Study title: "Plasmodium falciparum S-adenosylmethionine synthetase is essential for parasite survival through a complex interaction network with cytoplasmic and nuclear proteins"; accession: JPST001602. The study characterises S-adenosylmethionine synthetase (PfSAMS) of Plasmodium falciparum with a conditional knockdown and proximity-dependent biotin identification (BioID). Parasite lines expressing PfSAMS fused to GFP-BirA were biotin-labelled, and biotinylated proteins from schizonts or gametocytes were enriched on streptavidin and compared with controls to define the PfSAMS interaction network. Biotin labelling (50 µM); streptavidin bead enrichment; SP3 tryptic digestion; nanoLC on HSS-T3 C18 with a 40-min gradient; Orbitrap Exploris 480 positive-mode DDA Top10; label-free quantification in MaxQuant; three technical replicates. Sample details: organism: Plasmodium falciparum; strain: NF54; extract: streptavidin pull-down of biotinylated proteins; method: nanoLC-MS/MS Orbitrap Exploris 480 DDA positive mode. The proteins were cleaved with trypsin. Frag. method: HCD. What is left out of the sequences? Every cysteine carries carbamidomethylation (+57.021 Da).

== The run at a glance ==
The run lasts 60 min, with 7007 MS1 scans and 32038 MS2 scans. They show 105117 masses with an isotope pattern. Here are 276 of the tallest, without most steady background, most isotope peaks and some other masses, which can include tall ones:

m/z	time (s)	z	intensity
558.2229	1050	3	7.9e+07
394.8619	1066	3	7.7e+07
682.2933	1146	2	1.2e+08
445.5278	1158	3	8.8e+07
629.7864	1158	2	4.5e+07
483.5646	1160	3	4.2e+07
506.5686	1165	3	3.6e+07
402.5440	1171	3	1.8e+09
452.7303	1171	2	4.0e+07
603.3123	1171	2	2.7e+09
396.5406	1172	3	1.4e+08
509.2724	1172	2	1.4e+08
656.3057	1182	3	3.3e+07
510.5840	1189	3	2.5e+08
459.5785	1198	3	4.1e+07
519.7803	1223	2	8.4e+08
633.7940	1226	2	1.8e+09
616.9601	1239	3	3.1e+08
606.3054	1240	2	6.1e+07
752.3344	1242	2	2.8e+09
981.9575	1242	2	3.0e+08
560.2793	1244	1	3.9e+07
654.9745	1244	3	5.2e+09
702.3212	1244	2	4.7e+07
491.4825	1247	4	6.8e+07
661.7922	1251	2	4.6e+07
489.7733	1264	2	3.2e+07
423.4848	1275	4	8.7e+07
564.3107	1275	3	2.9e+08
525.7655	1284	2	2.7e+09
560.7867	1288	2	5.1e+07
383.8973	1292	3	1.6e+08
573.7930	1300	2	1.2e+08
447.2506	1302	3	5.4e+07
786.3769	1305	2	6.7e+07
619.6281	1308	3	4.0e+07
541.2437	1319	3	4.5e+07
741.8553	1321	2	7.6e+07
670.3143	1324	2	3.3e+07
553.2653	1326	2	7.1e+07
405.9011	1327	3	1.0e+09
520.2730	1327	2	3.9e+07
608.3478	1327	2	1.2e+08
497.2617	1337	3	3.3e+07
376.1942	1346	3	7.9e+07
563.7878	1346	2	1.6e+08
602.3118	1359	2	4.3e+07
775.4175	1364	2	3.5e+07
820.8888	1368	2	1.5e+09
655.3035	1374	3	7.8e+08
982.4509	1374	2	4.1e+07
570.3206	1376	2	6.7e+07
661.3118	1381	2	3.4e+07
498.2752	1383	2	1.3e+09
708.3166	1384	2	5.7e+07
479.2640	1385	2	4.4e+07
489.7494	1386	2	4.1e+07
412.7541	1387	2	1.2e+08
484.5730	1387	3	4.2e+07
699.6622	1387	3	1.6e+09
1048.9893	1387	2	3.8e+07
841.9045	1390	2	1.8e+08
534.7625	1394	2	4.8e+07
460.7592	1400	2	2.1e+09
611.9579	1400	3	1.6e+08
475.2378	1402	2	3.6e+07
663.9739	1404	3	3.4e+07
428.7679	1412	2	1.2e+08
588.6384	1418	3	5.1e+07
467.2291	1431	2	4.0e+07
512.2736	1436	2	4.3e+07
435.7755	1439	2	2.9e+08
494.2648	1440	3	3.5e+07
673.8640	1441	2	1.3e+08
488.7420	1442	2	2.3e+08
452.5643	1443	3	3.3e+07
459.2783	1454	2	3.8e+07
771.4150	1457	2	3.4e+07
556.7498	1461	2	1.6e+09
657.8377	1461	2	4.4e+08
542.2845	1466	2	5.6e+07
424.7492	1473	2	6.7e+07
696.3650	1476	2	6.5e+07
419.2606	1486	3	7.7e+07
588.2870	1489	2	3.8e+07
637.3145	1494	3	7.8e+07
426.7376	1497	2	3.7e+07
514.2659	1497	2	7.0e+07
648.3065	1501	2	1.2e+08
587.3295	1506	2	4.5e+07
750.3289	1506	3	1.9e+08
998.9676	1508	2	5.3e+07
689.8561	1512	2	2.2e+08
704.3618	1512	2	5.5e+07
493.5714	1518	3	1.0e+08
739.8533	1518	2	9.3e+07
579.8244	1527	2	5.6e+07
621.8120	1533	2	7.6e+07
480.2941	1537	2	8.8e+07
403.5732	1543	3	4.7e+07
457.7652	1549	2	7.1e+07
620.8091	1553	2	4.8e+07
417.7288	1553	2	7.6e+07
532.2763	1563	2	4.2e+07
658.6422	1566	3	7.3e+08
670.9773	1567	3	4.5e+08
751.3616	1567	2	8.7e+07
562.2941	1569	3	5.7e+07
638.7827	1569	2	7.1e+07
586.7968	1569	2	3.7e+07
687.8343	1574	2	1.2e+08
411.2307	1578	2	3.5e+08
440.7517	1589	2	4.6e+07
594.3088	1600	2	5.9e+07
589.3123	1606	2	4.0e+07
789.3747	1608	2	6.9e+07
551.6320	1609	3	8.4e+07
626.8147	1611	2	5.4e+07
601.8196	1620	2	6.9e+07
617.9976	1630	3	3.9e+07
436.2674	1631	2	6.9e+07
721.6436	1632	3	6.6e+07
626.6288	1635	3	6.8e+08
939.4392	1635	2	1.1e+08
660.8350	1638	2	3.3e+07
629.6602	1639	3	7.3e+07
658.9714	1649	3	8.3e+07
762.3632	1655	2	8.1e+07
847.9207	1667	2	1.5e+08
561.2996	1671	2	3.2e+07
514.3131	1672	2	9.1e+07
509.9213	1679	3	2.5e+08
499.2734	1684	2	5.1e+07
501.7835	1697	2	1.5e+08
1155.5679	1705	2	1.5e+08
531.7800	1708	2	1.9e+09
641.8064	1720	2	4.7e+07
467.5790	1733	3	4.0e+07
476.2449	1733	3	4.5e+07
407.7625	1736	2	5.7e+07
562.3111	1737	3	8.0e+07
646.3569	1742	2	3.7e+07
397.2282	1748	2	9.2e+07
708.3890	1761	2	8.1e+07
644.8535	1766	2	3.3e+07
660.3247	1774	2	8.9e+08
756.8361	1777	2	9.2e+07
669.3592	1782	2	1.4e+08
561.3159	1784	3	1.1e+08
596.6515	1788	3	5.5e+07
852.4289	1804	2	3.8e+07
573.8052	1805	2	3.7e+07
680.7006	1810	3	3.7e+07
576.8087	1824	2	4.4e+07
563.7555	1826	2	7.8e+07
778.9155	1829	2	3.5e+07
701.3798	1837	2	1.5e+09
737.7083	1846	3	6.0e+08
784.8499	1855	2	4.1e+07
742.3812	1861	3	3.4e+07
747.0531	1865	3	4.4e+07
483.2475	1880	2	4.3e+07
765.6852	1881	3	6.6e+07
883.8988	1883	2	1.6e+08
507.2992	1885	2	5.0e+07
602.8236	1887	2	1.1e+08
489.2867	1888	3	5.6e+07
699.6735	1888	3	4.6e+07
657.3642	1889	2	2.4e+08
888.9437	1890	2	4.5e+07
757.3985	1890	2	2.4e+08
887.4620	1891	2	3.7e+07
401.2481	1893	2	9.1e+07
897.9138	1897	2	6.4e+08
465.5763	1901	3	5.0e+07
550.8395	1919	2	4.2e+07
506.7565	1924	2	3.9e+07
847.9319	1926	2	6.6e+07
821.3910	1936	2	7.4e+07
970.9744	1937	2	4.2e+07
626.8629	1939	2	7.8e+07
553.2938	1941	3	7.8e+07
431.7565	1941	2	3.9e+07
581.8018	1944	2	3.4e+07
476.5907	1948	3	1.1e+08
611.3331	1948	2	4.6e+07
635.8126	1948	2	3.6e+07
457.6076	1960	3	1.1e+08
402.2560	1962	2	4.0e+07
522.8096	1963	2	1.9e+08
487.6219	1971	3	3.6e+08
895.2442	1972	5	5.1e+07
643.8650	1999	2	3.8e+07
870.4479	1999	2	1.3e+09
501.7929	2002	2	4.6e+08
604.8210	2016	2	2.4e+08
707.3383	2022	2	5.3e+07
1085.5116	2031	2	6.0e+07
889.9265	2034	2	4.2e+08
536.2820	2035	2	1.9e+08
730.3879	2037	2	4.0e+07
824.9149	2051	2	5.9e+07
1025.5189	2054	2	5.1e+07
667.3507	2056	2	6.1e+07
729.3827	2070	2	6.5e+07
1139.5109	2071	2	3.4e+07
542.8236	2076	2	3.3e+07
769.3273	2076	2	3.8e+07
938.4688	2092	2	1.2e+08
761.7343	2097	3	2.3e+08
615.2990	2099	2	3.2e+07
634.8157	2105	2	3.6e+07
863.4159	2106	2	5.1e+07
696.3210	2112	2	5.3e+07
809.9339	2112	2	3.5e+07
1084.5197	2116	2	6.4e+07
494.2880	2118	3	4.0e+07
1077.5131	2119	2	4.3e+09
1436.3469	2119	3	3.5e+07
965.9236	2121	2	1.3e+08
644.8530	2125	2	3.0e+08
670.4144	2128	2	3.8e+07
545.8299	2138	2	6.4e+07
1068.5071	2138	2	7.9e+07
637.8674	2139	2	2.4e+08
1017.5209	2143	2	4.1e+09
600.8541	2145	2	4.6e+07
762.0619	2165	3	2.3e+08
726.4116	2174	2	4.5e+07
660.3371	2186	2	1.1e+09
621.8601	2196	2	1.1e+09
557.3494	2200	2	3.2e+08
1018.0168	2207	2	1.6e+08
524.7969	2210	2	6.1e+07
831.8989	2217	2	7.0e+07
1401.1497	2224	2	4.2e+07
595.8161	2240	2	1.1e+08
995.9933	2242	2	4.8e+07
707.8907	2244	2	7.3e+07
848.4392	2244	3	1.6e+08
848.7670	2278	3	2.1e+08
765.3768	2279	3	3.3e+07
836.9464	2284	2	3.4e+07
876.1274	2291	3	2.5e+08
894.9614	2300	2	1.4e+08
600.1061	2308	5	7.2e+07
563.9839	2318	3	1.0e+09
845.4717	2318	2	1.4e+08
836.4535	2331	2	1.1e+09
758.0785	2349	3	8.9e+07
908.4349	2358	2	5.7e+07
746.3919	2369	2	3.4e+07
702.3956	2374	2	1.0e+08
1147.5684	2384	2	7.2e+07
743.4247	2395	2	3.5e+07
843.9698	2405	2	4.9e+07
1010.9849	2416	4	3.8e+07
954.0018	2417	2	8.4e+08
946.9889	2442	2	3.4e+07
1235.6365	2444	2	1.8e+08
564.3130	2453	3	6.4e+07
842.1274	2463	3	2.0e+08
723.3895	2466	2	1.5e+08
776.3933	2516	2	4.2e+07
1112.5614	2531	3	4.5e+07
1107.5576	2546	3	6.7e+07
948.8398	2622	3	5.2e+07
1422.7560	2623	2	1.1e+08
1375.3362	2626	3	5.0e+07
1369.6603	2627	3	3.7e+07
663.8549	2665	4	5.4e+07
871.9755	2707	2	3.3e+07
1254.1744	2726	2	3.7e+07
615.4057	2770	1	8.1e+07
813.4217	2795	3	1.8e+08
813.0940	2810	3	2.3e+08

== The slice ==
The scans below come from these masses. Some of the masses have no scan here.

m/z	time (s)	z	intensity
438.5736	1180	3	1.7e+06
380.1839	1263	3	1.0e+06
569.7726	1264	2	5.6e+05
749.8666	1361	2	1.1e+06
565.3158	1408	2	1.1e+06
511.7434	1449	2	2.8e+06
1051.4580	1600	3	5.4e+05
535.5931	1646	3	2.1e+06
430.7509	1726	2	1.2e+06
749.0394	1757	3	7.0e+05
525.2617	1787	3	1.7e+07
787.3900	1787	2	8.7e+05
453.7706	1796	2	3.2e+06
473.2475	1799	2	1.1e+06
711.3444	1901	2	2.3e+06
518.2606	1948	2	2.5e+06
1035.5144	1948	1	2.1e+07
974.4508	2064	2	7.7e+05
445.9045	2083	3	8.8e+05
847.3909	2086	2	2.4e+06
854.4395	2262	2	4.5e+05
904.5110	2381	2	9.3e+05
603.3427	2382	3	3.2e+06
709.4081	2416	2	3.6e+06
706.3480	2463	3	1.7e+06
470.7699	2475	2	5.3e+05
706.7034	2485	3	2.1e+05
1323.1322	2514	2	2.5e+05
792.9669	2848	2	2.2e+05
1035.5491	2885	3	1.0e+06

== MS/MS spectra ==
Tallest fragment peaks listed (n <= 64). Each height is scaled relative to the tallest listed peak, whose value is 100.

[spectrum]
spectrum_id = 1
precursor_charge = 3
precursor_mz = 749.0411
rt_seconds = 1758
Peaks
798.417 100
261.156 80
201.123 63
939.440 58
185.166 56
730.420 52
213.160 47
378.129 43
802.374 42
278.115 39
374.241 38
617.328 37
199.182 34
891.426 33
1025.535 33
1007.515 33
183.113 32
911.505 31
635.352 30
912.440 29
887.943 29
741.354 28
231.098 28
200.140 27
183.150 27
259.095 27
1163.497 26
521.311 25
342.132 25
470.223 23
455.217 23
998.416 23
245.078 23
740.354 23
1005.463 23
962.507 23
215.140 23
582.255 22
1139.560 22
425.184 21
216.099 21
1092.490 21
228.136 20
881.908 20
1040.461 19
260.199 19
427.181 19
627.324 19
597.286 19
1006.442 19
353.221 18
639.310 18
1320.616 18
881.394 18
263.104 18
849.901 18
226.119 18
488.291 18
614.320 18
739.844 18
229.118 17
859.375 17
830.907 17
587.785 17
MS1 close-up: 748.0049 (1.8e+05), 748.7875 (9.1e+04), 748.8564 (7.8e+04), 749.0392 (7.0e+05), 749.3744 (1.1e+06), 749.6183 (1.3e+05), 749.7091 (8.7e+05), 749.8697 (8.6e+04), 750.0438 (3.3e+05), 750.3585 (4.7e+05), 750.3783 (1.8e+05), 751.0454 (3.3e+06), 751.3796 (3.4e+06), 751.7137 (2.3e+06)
Interpretation: KLEENYNNNTNIYNFINK (90%)
Fragment assignments: 798.417: y6; 261.156: y2; 374.241: y3; 891.426: b7; 1025.535: y8; 911.505: y7; 635.352: y5; 521.311: y4; 1005.463: b8; 425.184: int(YNF); 597.286: b5-NH3; 353.221: b3-H2O; 614.320: b5

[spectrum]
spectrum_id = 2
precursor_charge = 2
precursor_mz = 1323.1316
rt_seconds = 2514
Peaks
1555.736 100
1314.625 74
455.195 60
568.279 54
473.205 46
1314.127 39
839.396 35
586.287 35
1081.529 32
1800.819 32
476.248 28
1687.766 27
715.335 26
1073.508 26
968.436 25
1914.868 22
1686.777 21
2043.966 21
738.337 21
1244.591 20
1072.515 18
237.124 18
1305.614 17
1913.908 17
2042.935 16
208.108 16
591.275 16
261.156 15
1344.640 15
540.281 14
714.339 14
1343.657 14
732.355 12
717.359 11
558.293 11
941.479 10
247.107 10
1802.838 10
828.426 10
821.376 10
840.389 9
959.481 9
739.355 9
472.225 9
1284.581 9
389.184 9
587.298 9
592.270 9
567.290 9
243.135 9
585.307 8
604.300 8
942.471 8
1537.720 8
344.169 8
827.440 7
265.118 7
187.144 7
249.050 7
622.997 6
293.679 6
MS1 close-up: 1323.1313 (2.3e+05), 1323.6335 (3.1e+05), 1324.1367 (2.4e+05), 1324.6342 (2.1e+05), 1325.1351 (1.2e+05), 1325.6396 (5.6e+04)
Interpretation: QPYTIELNMPDVYLETFDSQNK (99%)
Fragment assignments: 1555.736: y13; 1314.625: p-NH3++; 473.205: b4-NH3; 1314.127: p-H2O++; 839.396: y7; 586.287: b5-NH3; 1081.529: y9; 1800.819: y15; 476.248: y4; 1687.766: y14 13C; 715.335: b6-NH3; 1073.508: b9-NH3; 968.436: y8; 1686.777: y14; 738.337: y6; 1244.591: y10; 1072.515: b9-H2O; 237.124: int(YT-CO); 1913.908: y16; 2042.935: y17; 208.108: b2-H2O; 591.275: y5; 261.156: y2; 714.339: b6-H2O; 1343.657: y11; 732.355: b6; 941.479: b8-H2O; 247.107: int(YT-H2O); 828.426: b7-NH3; 821.376: y7-H2O; 959.481: b8; 472.225: b4-H2O; 1284.581: b11-H2O; 389.184: b3; 243.135: int(IE); 585.307: b5-H2O; 604.300: int(PYTIE); 942.471: b8-NH3; 1537.720: y13-H2O; 827.440: b7-H2O; 265.118: int(YT)

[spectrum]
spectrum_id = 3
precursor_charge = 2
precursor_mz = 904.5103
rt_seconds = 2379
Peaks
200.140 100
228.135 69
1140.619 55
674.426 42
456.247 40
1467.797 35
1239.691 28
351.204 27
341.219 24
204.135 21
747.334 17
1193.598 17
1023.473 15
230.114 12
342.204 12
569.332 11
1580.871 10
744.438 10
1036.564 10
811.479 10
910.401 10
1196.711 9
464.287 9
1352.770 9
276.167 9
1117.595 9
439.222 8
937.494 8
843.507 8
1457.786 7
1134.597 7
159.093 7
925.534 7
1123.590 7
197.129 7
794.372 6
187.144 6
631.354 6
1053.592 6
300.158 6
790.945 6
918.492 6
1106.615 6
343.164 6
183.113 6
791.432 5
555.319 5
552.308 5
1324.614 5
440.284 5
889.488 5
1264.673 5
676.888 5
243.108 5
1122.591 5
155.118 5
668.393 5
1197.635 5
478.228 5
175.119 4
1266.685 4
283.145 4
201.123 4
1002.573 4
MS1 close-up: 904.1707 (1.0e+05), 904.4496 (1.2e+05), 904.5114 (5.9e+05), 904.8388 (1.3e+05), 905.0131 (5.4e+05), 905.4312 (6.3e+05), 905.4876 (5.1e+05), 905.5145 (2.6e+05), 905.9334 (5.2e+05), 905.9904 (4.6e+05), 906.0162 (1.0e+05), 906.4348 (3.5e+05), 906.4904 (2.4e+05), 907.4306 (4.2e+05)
Interpretation: NLIDLVSQNHPLLFGK (99%)
Fragment assignments: 200.140: a2; 228.135: b2; 1140.619: y10; 674.426: y6; 456.247: b4; 1467.797: y13; 1239.691: y11; 351.204: y3; 341.219: b3; 204.135: y2; 342.204: int(LID); 569.332: b5; 1580.871: y14; 1036.564: y9-NH3; 811.479: y7; 464.287: y4; 1352.770: y12; 439.222: b4-NH3; 1134.597: b10; 925.534: y8; 1123.590: y10-NH3; 1053.592: y9; 790.945: y14++; 552.308: b5-NH3; 676.888: y12++; 243.108: int(QN); 668.393: b6

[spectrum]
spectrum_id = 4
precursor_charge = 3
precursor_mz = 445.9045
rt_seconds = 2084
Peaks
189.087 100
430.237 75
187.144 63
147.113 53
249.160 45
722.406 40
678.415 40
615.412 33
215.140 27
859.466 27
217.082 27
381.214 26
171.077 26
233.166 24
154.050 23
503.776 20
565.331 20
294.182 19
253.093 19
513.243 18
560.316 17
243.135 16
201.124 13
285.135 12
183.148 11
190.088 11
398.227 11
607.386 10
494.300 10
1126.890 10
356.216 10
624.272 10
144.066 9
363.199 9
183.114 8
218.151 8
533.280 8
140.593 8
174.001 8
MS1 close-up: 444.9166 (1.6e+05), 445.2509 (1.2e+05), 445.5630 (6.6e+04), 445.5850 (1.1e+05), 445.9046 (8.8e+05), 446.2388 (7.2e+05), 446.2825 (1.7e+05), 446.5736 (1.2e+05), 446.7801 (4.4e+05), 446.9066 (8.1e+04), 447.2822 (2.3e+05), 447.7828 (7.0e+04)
Interpretation: SELFHDIISFK (99%)
Fragment assignments: 189.087: a2; 430.237: y7++; 147.113: y1; 722.406: y6; 215.140: int(EL-CO); 859.466: y7; 217.082: b2; 381.214: y3; 503.776: y8++; 294.182: y2; 253.093: int(HD); 513.243: int(LFHD); 560.316: y9++; 243.135: int(EL); 201.124: int(IS); 285.135: int(FH); 607.386: y5; 494.300: y4; 363.199: y3-H2O; 183.114: int(IS-H2O)

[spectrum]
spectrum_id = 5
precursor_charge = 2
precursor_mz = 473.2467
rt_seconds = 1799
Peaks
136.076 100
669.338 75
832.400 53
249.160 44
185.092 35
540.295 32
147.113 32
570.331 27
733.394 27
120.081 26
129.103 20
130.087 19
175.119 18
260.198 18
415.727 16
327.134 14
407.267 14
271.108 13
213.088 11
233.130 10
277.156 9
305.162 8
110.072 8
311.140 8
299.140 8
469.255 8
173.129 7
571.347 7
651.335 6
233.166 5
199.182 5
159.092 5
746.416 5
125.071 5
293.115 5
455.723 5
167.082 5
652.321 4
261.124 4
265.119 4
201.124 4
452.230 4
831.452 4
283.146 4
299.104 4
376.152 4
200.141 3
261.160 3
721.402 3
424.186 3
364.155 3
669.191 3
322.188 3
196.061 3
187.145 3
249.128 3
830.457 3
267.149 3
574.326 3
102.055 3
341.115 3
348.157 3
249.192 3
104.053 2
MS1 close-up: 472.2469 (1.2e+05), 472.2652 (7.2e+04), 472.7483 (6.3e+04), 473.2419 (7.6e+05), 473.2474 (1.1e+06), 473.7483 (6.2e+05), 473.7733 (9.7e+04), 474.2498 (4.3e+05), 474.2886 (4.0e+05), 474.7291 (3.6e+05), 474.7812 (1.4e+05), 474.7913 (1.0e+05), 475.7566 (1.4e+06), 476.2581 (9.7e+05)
Interpretation: IYEAFFR (99%)
Fragment assignments: 136.076: immonium Y; 669.338: y5; 832.400: y6; 249.160: a2; 540.295: y4; 120.081: immonium F; 175.119: y1; 277.156: b2; 305.162: y2-NH3; 469.255: y3; 293.115: int(YE); 265.119: int(YE-CO); 452.230: y3-NH3; 322.188: y2; 102.055: immonium E; 348.157: int(EAF)

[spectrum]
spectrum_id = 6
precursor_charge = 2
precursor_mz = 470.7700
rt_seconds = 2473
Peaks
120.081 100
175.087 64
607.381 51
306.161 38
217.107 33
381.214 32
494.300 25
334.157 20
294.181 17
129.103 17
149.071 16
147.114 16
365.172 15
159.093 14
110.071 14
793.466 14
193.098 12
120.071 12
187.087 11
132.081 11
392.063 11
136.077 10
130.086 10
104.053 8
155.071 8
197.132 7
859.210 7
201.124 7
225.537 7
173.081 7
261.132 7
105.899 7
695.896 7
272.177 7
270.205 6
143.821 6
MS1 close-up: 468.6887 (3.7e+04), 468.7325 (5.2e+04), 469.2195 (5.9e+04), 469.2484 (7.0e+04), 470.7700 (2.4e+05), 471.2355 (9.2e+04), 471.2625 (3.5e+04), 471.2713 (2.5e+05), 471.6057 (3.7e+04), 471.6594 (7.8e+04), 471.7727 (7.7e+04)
Interpretation: FWILSFK (99%)
Fragment assignments: 120.081: immonium F; 607.381: y5; 306.161: a2; 381.214: y3; 494.300: y4; 334.157: b2; 294.181: y2; 129.103: y1-H2O; 147.114: y1; 159.093: immonium W; 793.466: y6; 130.086: y1-NH3; 201.124: int(LS)

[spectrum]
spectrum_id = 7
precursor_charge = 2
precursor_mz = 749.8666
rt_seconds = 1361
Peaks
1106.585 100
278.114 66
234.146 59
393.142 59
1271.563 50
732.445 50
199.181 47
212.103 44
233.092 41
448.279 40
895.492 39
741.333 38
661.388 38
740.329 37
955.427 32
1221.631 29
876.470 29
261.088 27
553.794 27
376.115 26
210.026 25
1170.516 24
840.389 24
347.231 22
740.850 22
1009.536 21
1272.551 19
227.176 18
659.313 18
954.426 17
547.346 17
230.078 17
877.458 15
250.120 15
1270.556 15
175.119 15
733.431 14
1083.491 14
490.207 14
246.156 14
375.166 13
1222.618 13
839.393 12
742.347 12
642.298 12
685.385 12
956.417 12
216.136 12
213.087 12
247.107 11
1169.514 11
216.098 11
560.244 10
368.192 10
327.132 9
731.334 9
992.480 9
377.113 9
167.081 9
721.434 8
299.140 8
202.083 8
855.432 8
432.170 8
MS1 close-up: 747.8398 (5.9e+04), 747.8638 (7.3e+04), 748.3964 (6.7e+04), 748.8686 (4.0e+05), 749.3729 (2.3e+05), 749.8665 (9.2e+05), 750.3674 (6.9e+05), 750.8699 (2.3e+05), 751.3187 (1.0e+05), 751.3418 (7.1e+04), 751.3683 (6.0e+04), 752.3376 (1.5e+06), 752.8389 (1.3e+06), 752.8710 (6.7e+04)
Interpretation: YNDPNYANVTISK (99%)
Fragment assignments: 1106.585: y10; 278.114: b2; 234.146: y2; 393.142: b3; 212.103: int(PN); 448.279: y4; 895.492: y8; 661.388: y6; 1221.631: y11; 261.088: b2-NH3; 553.794: y10++; 376.115: b3-NH3; 347.231: y3; 740.850: p-H2O++; 1009.536: y9; 659.313: int(PNYANV); 547.346: y5; 230.078: int(ND); 250.120: a2; 375.166: int(PNY); 216.136: y2-H2O; 213.087: int(DP); 560.244: int(PNYAN); 327.132: int(NDP); 202.083: int(ND-CO)
Probably co-isolated: LLTSQDVSYDEAR, charge 2, m/z 748.87; its peaks: 175.119: y1; 227.176: b2; 246.156: y2; 740.329: y6; 839.393: y7; 954.426: y8; 1169.514: y10; 1270.556: y11

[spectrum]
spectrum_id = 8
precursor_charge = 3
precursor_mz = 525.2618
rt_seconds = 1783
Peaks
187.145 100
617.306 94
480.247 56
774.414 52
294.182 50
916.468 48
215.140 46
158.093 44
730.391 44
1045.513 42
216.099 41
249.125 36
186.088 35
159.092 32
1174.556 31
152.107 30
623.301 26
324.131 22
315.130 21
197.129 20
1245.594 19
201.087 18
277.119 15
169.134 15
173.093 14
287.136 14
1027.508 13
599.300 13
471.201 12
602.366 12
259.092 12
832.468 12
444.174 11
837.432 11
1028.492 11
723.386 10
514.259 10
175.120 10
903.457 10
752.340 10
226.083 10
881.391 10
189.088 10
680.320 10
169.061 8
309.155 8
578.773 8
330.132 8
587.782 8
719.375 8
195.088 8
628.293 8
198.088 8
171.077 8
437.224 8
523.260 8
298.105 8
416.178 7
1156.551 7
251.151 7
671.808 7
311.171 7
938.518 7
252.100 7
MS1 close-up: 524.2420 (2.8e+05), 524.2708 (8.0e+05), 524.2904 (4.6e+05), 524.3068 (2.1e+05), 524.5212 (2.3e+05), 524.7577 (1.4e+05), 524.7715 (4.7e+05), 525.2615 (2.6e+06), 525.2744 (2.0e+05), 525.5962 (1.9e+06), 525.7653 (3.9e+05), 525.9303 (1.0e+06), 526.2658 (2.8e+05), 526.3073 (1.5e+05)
Interpretation: LTNAEEWIHGEFK (99%)
Fragment assignments: 187.145: a2; 617.306: y5; 480.247: y4; 294.182: y2; 916.468: y7; 215.140: b2; 158.093: int(NA-CO); 730.391: y6; 1045.513: y8; 216.099: int(TN); 249.125: int(EF-CO); 186.088: int(NA); 159.092: immonium W; 1174.556: y9; 623.301: y10++; 324.131: int(HGE); 315.130: int(NAE); 197.129: b2-H2O; 1245.594: y10; 201.087: int(AE); 277.119: int(EF); 173.093: int(AE-CO); 287.136: int(TNA); 1027.508: y8-H2O; 599.300: y5-H2O; 471.201: int(HGEF); 259.092: int(EE); 444.174: int(NAEE); 1028.492: y8-NH3; 514.259: y8-H2O++; 680.320: y11++; 309.155: y5++; 578.773: y9-H2O++; 330.132: int(AEE); 587.782: y9++; 195.088: int(HG); 198.088: int(TN-H2O); 523.260: y8++; 416.178: int(TNAE); 1156.551: y9-H2O; 251.151: int(IH); 671.808: y11-NH3++; 311.171: b3-H2O

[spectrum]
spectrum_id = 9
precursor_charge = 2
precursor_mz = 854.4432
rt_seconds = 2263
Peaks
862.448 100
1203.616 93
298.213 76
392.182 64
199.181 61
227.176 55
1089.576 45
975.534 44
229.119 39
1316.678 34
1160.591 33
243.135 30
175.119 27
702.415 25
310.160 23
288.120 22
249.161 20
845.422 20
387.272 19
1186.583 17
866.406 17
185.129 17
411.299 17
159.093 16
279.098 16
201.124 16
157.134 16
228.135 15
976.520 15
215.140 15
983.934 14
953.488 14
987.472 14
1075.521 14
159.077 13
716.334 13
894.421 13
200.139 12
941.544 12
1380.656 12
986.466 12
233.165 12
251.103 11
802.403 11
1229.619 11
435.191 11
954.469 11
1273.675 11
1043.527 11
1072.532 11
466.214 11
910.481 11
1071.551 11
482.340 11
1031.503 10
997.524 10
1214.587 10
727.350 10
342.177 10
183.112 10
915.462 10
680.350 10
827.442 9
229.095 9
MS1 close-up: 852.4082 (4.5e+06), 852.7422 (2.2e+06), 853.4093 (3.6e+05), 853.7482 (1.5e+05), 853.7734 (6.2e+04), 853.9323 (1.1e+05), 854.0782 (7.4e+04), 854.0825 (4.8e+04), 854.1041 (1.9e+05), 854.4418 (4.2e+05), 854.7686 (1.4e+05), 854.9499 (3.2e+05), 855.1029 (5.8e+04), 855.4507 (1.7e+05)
Interpretation: IDYINNICSLDVLR (99%)
Fragment assignments: 862.448: y7; 1203.616: y10; 392.182: b3; 1089.576: y9; 975.534: y8; 229.119: b2; 175.119: y1; 702.415: y6; 387.272: y3; 1186.583: y10-NH3; 279.098: int(DY); 201.124: a2; 228.135: int(IN); 200.139: int(IN-CO); 251.103: int(DY-CO); 342.177: int(INN); 229.095: int(NN)

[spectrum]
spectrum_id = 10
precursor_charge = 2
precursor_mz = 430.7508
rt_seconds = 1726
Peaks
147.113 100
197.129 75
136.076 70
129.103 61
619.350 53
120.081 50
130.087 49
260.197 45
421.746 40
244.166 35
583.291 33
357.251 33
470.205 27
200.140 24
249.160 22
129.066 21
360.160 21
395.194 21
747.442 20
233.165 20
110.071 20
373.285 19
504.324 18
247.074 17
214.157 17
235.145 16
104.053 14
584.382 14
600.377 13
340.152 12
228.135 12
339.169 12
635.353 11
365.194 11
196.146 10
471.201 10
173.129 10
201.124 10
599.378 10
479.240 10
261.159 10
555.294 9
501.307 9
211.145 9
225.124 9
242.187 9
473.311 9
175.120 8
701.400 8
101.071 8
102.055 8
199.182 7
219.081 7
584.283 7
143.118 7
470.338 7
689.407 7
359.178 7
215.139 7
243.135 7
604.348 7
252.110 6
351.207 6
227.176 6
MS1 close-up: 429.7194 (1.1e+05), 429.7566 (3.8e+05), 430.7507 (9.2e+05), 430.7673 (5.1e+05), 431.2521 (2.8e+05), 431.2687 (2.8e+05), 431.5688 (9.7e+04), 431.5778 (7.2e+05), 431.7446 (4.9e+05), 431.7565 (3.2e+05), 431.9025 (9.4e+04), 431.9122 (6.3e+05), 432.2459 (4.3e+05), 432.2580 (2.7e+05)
Interpretation: QIDMLLK (99%)
Fragment assignments: 147.113: y1; 129.103: y1-H2O; 619.350: y5; 130.087: y1-NH3; 260.197: y2; 421.746: p-H2O++; 583.291: b5-H2O; 470.205: b4-H2O; 360.160: int(IDM); 373.285: y3; 504.324: y4; 214.157: a2; 104.053: immonium M; 340.152: b3-NH3; 339.169: b3-H2O; 225.124: b2-NH3; 242.187: y2-H2O; 101.071: a1; 584.283: b5-NH3
Probably co-isolated: NLHNLPMLNVK, charge 3, m/z 431.58; its peaks: 228.135: b2; 365.194: b3; 473.311: y4; 479.240: b4; 604.348: y5; 701.400: y6

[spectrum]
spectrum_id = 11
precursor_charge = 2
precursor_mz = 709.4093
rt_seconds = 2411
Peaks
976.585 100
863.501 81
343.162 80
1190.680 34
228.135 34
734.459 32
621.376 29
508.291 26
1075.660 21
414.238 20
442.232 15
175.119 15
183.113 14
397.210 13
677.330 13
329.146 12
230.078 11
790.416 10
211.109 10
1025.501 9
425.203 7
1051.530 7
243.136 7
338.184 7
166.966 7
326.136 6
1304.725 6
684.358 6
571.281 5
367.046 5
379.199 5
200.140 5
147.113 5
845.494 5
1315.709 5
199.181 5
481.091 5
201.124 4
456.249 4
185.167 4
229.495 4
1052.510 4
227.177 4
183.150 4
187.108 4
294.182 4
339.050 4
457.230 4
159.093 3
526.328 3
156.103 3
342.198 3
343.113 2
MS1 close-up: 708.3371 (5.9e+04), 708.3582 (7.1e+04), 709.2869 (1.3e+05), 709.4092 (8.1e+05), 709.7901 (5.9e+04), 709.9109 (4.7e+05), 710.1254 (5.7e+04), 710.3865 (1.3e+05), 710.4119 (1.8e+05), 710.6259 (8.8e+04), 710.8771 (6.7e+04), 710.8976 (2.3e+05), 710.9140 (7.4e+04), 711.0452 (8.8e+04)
Interpretation: LNDVIEIIGIYR (99%)
Fragment assignments: 976.585: y8; 863.501: y7; 343.162: b3; 1190.680: y10; 228.135: b2; 734.459: y6; 621.376: y5; 508.291: y4; 1075.660: y9; 414.238: a4; 442.232: b4; 175.119: y1; 329.146: int(NDV); 230.078: int(ND); 211.109: b2-NH3; 425.203: b4-NH3; 243.136: int(IE); 338.184: y2; 326.136: b3-NH3; 1304.725: y11; 684.358: b6; 200.140: a2; 845.494: y7-H2O; 199.181: int(II-CO); 227.177: int(II); 457.230: int(DVIE)

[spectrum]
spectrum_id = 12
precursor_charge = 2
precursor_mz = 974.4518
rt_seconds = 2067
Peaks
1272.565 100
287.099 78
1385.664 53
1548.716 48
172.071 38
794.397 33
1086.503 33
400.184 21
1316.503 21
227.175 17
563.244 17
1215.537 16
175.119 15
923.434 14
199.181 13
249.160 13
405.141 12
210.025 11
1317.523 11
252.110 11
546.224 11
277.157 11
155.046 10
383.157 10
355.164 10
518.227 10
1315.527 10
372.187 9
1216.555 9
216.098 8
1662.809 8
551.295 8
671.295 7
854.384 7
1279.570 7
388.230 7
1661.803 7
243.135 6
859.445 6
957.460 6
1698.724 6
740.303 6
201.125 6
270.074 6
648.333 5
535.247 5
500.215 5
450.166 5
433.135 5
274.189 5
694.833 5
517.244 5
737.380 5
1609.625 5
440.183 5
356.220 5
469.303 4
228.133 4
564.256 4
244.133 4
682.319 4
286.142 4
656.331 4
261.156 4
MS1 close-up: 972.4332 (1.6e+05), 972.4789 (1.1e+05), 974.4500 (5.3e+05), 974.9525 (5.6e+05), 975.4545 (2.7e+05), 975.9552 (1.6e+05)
Interpretation: NGDIYLGEYEGWYNVR (99%)
Fragment assignments: 1272.565: y10; 287.099: b3; 1385.664: y11; 1548.716: y12; 172.071: b2; 794.397: y6; 1086.503: y8; 400.184: b4; 563.244: b5; 1215.537: y9; 175.119: y1; 923.434: y7; 249.160: int(IY-CO); 546.224: b5-NH3; 277.157: int(IY); 155.046: b2-NH3; 383.157: b4-NH3; 372.187: a4; 1662.809: y13 13C; 551.295: y4; 388.230: y3; 1661.803: y13; 270.074: b3-NH3; 535.247: y8-NH3++; 274.189: y2; 737.380: y5; 286.142: int(GDI)

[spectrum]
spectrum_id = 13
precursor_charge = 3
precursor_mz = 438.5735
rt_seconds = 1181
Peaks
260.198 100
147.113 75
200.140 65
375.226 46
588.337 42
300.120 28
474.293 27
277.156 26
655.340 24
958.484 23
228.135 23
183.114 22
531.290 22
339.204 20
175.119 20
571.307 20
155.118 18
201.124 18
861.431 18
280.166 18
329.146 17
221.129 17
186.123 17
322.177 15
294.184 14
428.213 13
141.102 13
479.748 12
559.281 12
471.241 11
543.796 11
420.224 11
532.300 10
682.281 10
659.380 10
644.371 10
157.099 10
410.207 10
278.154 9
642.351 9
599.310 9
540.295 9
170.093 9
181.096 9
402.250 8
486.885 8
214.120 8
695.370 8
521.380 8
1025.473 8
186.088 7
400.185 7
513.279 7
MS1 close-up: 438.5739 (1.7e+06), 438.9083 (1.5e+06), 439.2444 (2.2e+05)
Interpretation: NLKPSDANVDIK (99%)
Fragment assignments: 260.198: y2; 147.113: y1; 200.140: a2; 375.226: y3; 588.337: y5; 300.120: int(PSD); 474.293: y4; 655.340: b6; 958.484: y9; 228.135: b2; 339.204: b3-NH3; 571.307: y5-NH3; 861.431: y8; 329.146: int(NVD); 186.123: int(NV-CO); 428.213: int(KPSD); 479.748: y9++; 471.241: y9-NH3++; 543.796: y10++; 659.380: y6; 642.351: y6-NH3; 214.120: int(NV); 186.088: int(AN); 400.185: int(DANV)

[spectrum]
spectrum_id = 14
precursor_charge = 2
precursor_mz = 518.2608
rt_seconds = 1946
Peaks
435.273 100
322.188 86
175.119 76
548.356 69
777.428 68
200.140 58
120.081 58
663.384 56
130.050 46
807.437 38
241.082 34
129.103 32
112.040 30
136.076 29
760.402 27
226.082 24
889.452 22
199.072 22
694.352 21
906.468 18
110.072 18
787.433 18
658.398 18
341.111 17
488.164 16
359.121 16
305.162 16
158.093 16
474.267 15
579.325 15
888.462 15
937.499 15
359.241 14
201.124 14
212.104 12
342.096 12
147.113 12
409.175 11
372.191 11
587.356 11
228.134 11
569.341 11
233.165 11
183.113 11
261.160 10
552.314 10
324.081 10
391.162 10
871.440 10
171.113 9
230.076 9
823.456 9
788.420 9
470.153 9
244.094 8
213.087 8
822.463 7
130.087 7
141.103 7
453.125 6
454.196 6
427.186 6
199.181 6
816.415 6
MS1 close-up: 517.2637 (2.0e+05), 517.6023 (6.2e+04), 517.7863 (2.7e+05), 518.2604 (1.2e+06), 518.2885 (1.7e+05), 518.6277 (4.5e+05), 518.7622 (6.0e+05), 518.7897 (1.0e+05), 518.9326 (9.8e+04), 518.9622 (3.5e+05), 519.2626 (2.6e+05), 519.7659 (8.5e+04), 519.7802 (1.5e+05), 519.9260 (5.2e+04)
Interpretation: (ac)-SENDLLFR (99%)
Fragment assignments: 435.273: y3; 322.188: y2; 175.119: y1; 548.356: y4; 777.428: y6; 120.081: immonium F; 663.384: y5; 130.050: b1; 241.082: b2-H2O; 760.402: y6-NH3; 226.082: int(EN-H2O); 906.468: y7; 341.111: int(END-H2O); 488.164: b4; 359.121: int(END); 305.162: y2-NH3; 158.093: y1-NH3; 888.462: y7-H2O; 233.165: int(LF-CO); 261.160: int(LF); 230.076: int(ND); 470.153: b4-H2O; 244.094: int(EN)

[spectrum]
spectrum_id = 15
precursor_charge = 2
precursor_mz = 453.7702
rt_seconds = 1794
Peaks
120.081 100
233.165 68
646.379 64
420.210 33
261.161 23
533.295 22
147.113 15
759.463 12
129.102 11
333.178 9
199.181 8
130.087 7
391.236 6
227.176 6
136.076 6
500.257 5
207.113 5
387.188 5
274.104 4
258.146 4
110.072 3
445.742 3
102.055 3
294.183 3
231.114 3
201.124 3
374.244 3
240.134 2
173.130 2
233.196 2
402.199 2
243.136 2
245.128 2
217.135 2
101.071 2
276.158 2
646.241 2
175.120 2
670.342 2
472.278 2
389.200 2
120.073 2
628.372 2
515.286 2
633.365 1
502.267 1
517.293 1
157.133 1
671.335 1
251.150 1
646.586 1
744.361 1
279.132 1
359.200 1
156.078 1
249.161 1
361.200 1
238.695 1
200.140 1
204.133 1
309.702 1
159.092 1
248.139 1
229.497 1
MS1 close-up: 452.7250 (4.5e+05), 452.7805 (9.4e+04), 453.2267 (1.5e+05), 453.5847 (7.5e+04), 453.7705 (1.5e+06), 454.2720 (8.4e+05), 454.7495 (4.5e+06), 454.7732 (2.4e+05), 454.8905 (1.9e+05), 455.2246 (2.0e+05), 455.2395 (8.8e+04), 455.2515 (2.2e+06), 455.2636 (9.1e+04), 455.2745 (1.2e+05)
Interpretation: FLLISGEK (99%)
Fragment assignments: 120.081: immonium F; 233.165: a2; 646.379: y6; 420.210: y4; 261.161: b2; 533.295: y5; 147.113: y1; 759.463: y7; 129.102: y1-H2O; 333.178: y3; 199.181: int(LL-CO); 130.087: y1-NH3; 227.176: int(LL); 387.188: int(ISGE); 274.104: int(SGE); 258.146: y2-H2O; 102.055: immonium E; 201.124: int(IS); 374.244: b3; 173.130: int(IS-CO); 402.199: y4-H2O; 276.158: y2; 628.372: y6-H2O; 515.286: y5-H2O

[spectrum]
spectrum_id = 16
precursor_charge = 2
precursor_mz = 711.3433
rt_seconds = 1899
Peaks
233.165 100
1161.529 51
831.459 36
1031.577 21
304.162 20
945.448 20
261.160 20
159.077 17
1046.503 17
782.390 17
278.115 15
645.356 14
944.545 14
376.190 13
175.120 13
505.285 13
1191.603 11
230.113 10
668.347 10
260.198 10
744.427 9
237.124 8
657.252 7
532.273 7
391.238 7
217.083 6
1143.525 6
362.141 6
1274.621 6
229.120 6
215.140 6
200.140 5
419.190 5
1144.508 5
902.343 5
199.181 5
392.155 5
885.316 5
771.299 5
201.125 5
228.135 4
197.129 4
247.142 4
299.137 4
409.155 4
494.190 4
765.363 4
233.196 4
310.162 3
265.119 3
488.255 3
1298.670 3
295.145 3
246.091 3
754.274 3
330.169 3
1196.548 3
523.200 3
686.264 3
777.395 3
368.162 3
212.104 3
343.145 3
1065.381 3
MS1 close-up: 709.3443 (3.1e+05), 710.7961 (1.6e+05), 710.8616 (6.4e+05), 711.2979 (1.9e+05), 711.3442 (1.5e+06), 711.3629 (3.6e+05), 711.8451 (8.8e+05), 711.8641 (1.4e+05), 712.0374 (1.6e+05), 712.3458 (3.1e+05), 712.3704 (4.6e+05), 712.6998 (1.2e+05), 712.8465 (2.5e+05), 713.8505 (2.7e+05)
Interpretation: FLDTYNYNMLK (99%)
Fragment assignments: 233.165: a2; 1161.529: y9; 945.448: y7; 261.160: b2; 1046.503: y8; 782.390: y6; 278.115: int(YN); 376.190: b3; 505.285: y4; 668.347: y5; 260.198: y2; 237.124: int(TY-CO); 391.238: y3; 217.083: int(DT); 1143.525: y9-H2O; 1274.621: y10; 229.120: int(LD); 1144.508: y9-NH3; 392.155: int(NYN); 201.125: int(LD-CO); 409.155: int(YNM); 494.190: int(DTYN); 765.363: y6-NH3; 265.119: int(TY); 488.255: y4-NH3; 246.091: int(NM); 330.169: int(LDT); 523.200: int(NYNM)
Probably co-isolated: TGACSLSVLIDER, charge 2, m/z 710.86; its peaks: 159.077: b2; 175.120: y1; 230.113: b3; 304.162: y2; 419.190: y3; 532.273: y4; 645.356: y5; 744.427: y6; 831.459: y7; 944.545: y8; 1031.577: y9; 1191.603: y10

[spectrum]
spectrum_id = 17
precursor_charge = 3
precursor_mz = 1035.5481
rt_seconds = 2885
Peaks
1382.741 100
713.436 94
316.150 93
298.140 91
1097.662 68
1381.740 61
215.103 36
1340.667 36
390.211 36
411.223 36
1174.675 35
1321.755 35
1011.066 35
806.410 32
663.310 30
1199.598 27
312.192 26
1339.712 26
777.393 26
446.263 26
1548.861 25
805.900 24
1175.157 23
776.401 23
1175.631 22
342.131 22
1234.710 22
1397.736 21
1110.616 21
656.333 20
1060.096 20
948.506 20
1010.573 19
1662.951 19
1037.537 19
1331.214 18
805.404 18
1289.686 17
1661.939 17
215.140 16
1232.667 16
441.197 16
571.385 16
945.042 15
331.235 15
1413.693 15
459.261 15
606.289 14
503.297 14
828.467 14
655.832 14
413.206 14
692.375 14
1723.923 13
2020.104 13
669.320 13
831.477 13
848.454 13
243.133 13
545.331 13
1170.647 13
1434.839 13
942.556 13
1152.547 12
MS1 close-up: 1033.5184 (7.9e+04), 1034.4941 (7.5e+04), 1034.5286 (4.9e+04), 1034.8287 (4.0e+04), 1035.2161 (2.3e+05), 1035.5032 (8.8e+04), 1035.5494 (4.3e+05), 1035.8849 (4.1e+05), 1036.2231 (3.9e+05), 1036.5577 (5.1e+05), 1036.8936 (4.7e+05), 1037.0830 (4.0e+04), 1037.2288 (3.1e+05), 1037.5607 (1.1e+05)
Interpretation: TPIFNFNIPEHLEGIPDEVIDPLIGWK with an M+1 precursor (90%)
Fragment assignments: 1382.741: y12 13C; 713.436: y6; 1381.740: y12; 390.211: y3; 312.192: b3; 805.900: b14++ 13C; 656.333: b11++ 13C; 805.404: b14++; 459.261: b4; 503.297: y4; 828.467: y7; 655.832: b11++

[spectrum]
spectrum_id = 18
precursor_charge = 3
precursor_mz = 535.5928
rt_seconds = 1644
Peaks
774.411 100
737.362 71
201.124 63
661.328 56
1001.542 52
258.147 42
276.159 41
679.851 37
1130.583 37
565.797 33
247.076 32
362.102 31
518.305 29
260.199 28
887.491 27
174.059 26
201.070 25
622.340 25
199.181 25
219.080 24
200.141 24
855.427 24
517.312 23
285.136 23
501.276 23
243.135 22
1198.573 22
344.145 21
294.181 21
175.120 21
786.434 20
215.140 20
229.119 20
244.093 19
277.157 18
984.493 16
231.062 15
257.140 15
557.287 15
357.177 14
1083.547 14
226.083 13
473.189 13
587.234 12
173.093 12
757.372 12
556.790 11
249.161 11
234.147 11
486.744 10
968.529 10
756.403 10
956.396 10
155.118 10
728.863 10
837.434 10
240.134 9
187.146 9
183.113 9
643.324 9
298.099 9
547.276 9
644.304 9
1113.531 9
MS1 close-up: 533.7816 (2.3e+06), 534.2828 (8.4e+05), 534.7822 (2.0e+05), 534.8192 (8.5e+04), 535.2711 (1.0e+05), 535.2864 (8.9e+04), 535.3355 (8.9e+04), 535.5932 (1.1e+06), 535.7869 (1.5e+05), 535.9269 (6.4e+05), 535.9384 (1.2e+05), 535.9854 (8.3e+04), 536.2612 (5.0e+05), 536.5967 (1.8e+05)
Interpretation: MDDIENIINRDEK (99%)
Fragment assignments: 774.411: y6; 737.362: y12++; 201.124: int(DI-CO); 661.328: y5; 1001.542: y8; 258.147: y2-H2O; 276.159: y2; 679.851: y11++; 1130.583: y9; 565.797: y9++; 247.076: b2; 362.102: b3; 887.491: y7; 622.340: y10++; 219.080: a2; 501.276: y8++; 243.135: int(IE); 344.145: int(DDI); 215.140: int(IE-CO); 229.119: int(DI); 244.093: int(EN); 984.493: y8-NH3; 231.062: int(DD); 557.287: y9-NH3++; 357.177: int(IEN); 226.083: int(EN-H2O); 473.189: int(DDIE); 757.372: y6-NH3; 556.790: y9-H2O++; 756.403: y6-H2O; 728.863: y12-NH3++; 643.324: y5-H2O; 547.276: y4; 644.304: y5-NH3

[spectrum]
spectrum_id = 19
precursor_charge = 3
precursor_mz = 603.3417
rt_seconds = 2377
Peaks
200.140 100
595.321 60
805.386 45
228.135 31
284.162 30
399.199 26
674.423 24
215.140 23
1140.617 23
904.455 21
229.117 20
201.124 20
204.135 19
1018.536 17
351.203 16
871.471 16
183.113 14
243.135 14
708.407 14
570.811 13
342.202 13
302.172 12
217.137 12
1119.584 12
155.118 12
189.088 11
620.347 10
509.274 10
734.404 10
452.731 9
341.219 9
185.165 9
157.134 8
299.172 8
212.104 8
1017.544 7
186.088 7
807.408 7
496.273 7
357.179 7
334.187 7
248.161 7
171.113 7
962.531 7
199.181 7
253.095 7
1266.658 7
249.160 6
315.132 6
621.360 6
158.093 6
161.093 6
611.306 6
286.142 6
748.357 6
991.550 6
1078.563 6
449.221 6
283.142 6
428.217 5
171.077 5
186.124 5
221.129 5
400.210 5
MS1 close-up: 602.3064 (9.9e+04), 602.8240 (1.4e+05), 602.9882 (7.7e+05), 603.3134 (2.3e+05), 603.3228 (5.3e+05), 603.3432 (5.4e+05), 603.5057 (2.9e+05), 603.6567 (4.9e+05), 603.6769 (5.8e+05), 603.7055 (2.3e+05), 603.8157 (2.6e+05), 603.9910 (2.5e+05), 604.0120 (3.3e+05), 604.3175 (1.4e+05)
Same neutral mass as scan 3, in a different charge state and at about the same time. Shared peaks include that scan's b2, b3, y2, y3, y6 and y10.
Interpretation: NLIDLVSQNHPLLFGK (90%)
Fragment assignments: 200.140: a2; 228.135: b2; 674.423: y6; 1140.617: y10; 204.135: y2; 351.203: y3; 570.811: y10++; 342.202: int(LID); 620.347: y11++; 734.404: y13++; 341.219: b3; 186.124: y2-H2O
Probably co-isolated: IENALFTFYLPVHDK, charge 3, m/z 602.99; its peaks: 243.135: b2; 357.179: b3; 399.199: y3; 428.217: b4; 595.321: y5; 708.407: y6; 871.471: y7; 1018.536: y8; 1119.584: y9; 1266.658: y10

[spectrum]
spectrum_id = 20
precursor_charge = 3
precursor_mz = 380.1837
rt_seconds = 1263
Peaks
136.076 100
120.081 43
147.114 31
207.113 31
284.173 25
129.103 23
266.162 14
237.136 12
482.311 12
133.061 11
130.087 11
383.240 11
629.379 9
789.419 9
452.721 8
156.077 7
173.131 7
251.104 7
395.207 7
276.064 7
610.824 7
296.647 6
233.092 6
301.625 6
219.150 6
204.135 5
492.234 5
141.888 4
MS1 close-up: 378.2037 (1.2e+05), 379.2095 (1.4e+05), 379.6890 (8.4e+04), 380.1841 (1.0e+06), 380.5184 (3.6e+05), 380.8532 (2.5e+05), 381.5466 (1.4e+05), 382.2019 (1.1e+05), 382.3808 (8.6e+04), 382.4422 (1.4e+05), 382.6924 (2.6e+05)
Interpretation: AYDCFVVHK (99%)
Fragment assignments: 136.076: immonium Y; 120.081: immonium F; 147.114: y1; 207.113: a2; 284.173: y2; 129.103: y1-H2O; 266.162: y2-H2O; 237.136: int(VH); 482.311: y4; 130.087: y1-NH3; 383.240: y3; 629.379: y5; 789.419: y6; 452.721: y7++; 395.207: y6++; 276.064: int(DC)

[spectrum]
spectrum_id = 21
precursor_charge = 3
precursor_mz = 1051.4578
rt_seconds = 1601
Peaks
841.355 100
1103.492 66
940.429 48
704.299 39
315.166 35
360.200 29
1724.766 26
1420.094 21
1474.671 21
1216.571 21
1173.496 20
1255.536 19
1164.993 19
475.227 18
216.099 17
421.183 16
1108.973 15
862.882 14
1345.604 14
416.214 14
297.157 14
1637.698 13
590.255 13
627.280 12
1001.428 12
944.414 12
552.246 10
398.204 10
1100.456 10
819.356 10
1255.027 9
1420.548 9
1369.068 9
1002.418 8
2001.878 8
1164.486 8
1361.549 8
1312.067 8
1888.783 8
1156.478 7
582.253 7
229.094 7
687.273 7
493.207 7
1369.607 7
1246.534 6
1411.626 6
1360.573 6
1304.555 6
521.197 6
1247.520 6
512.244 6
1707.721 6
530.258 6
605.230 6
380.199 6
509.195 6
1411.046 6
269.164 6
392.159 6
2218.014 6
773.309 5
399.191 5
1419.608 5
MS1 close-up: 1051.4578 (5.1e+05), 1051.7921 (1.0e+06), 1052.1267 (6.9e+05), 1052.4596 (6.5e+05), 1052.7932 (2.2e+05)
Interpretation: NSLTNNYENTNYSYEEIYVHNDDNAR (99%)
Fragment assignments: 841.355: y7; 1103.492: y9; 940.429: y8; 704.299: y6; 315.166: b3; 360.200: y3; 1724.766: y14; 1474.671: y12; 1216.571: y10; 1173.496: y19++; 1255.536: y20++ 13C; 1164.993: y19-NH3++; 475.227: y4; 216.099: int(TN); 421.183: y7++; 1108.973: y18++; 862.882: y14++; 1345.604: y11; 416.214: b4; 297.157: b3-H2O; 1637.698: y13; 590.255: y5; 627.280: b6-NH3; 1001.428: y16++; 944.414: y15++; 552.246: y9++; 398.204: b4-H2O; 1100.456: y18-NH3++; 819.356: y13++; 1255.027: y20++; 1369.068: y22++; 2001.878: y16; 1164.486: y19-H2O++; 1312.067: y21++; 229.094: int(NN); 687.273: y6-NH3; 493.207: int(TNNY); 1246.534: y20-NH3++; 1360.573: y22-NH3++; 521.197: int(NNYE); 1247.520: b11-H2O; 512.244: b5-H2O; 1707.721: y14-NH3; 530.258: b5; 392.159: int(NNY); 399.191: b4-NH3; 1419.608: y23++

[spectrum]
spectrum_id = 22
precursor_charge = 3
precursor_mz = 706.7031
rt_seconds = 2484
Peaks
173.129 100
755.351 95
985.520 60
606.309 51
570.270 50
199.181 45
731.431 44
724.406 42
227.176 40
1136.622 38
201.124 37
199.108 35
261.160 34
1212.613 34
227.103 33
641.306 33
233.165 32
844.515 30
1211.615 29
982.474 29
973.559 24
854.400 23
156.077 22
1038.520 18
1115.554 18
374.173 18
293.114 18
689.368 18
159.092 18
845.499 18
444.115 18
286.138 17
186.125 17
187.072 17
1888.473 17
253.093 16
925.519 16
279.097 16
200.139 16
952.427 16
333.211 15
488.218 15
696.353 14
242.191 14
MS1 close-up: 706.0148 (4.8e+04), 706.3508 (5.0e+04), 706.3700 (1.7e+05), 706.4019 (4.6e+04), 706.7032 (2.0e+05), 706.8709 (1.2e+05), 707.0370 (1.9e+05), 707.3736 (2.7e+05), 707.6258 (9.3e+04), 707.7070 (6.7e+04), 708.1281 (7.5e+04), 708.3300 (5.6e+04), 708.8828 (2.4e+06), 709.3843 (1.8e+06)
Interpretation: HDVFAANVQYELGDLLSVK (99%)
Fragment assignments: 755.351: b7; 570.270: b5; 731.431: y7; 1136.622: y10; 641.306: b6; 844.515: y8; 982.474: b9; 973.559: y9; 286.138: int(LGD); 253.093: b2; 333.211: y3

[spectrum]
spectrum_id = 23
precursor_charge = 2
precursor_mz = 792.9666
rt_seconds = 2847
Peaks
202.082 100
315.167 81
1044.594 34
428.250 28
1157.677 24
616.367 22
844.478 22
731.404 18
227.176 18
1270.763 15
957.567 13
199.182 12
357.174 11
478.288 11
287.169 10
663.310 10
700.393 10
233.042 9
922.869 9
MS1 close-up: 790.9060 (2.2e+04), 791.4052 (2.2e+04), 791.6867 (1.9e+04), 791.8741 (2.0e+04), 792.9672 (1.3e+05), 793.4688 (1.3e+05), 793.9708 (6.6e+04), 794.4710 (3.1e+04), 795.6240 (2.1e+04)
Interpretation: SNILLSLLDINEIK (99%)
Fragment assignments: 202.082: b2; 315.167: b3; 1044.594: y9; 428.250: b4; 1157.677: y10; 616.367: y5; 844.478: y7; 227.176: int(IL); 1270.763: y11; 957.567: y8; 199.182: int(IL-CO); 287.169: a3

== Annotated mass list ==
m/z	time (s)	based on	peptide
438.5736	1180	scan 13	NLKPSDANVDIK
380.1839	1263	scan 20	AYDCFVVHK
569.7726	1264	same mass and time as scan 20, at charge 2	AYDCFVVHK
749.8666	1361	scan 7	YNDPNYANVTISK
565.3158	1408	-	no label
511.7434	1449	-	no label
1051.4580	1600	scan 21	NSLTNNYENTNYSYEEIYVHNDDNAR
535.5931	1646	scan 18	MDDIENIINRDEK
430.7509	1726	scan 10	QIDMLLK
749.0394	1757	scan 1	KLEENYNNNTNIYNFINK
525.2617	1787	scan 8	LTNAEEWIHGEFK
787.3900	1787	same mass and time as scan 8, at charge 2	LTNAEEWIHGEFK
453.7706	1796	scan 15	FLLISGEK
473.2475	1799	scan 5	IYEAFFR
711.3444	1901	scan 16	FLDTYNYNMLK
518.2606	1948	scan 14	(ac)-SENDLLFR
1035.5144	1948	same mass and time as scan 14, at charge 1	(ac)-SENDLLFR
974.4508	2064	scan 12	NGDIYLGEYEGWYNVR
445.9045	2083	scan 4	SELFHDIISFK
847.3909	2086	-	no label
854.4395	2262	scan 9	IDYINNICSLDVLR
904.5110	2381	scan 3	NLIDLVSQNHPLLFGK
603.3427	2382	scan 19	NLIDLVSQNHPLLFGK
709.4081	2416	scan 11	LNDVIEIIGIYR
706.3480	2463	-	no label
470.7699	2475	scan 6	FWILSFK
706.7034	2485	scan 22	HDVFAANVQYELGDLLSVK
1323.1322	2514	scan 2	QPYTIELNMPDVYLETFDSQNK
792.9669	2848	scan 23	SNILLSLLDINEIK
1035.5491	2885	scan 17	TPIFNFNIPEHLEGIPDEVIDPLIGWK with an M+1 precursor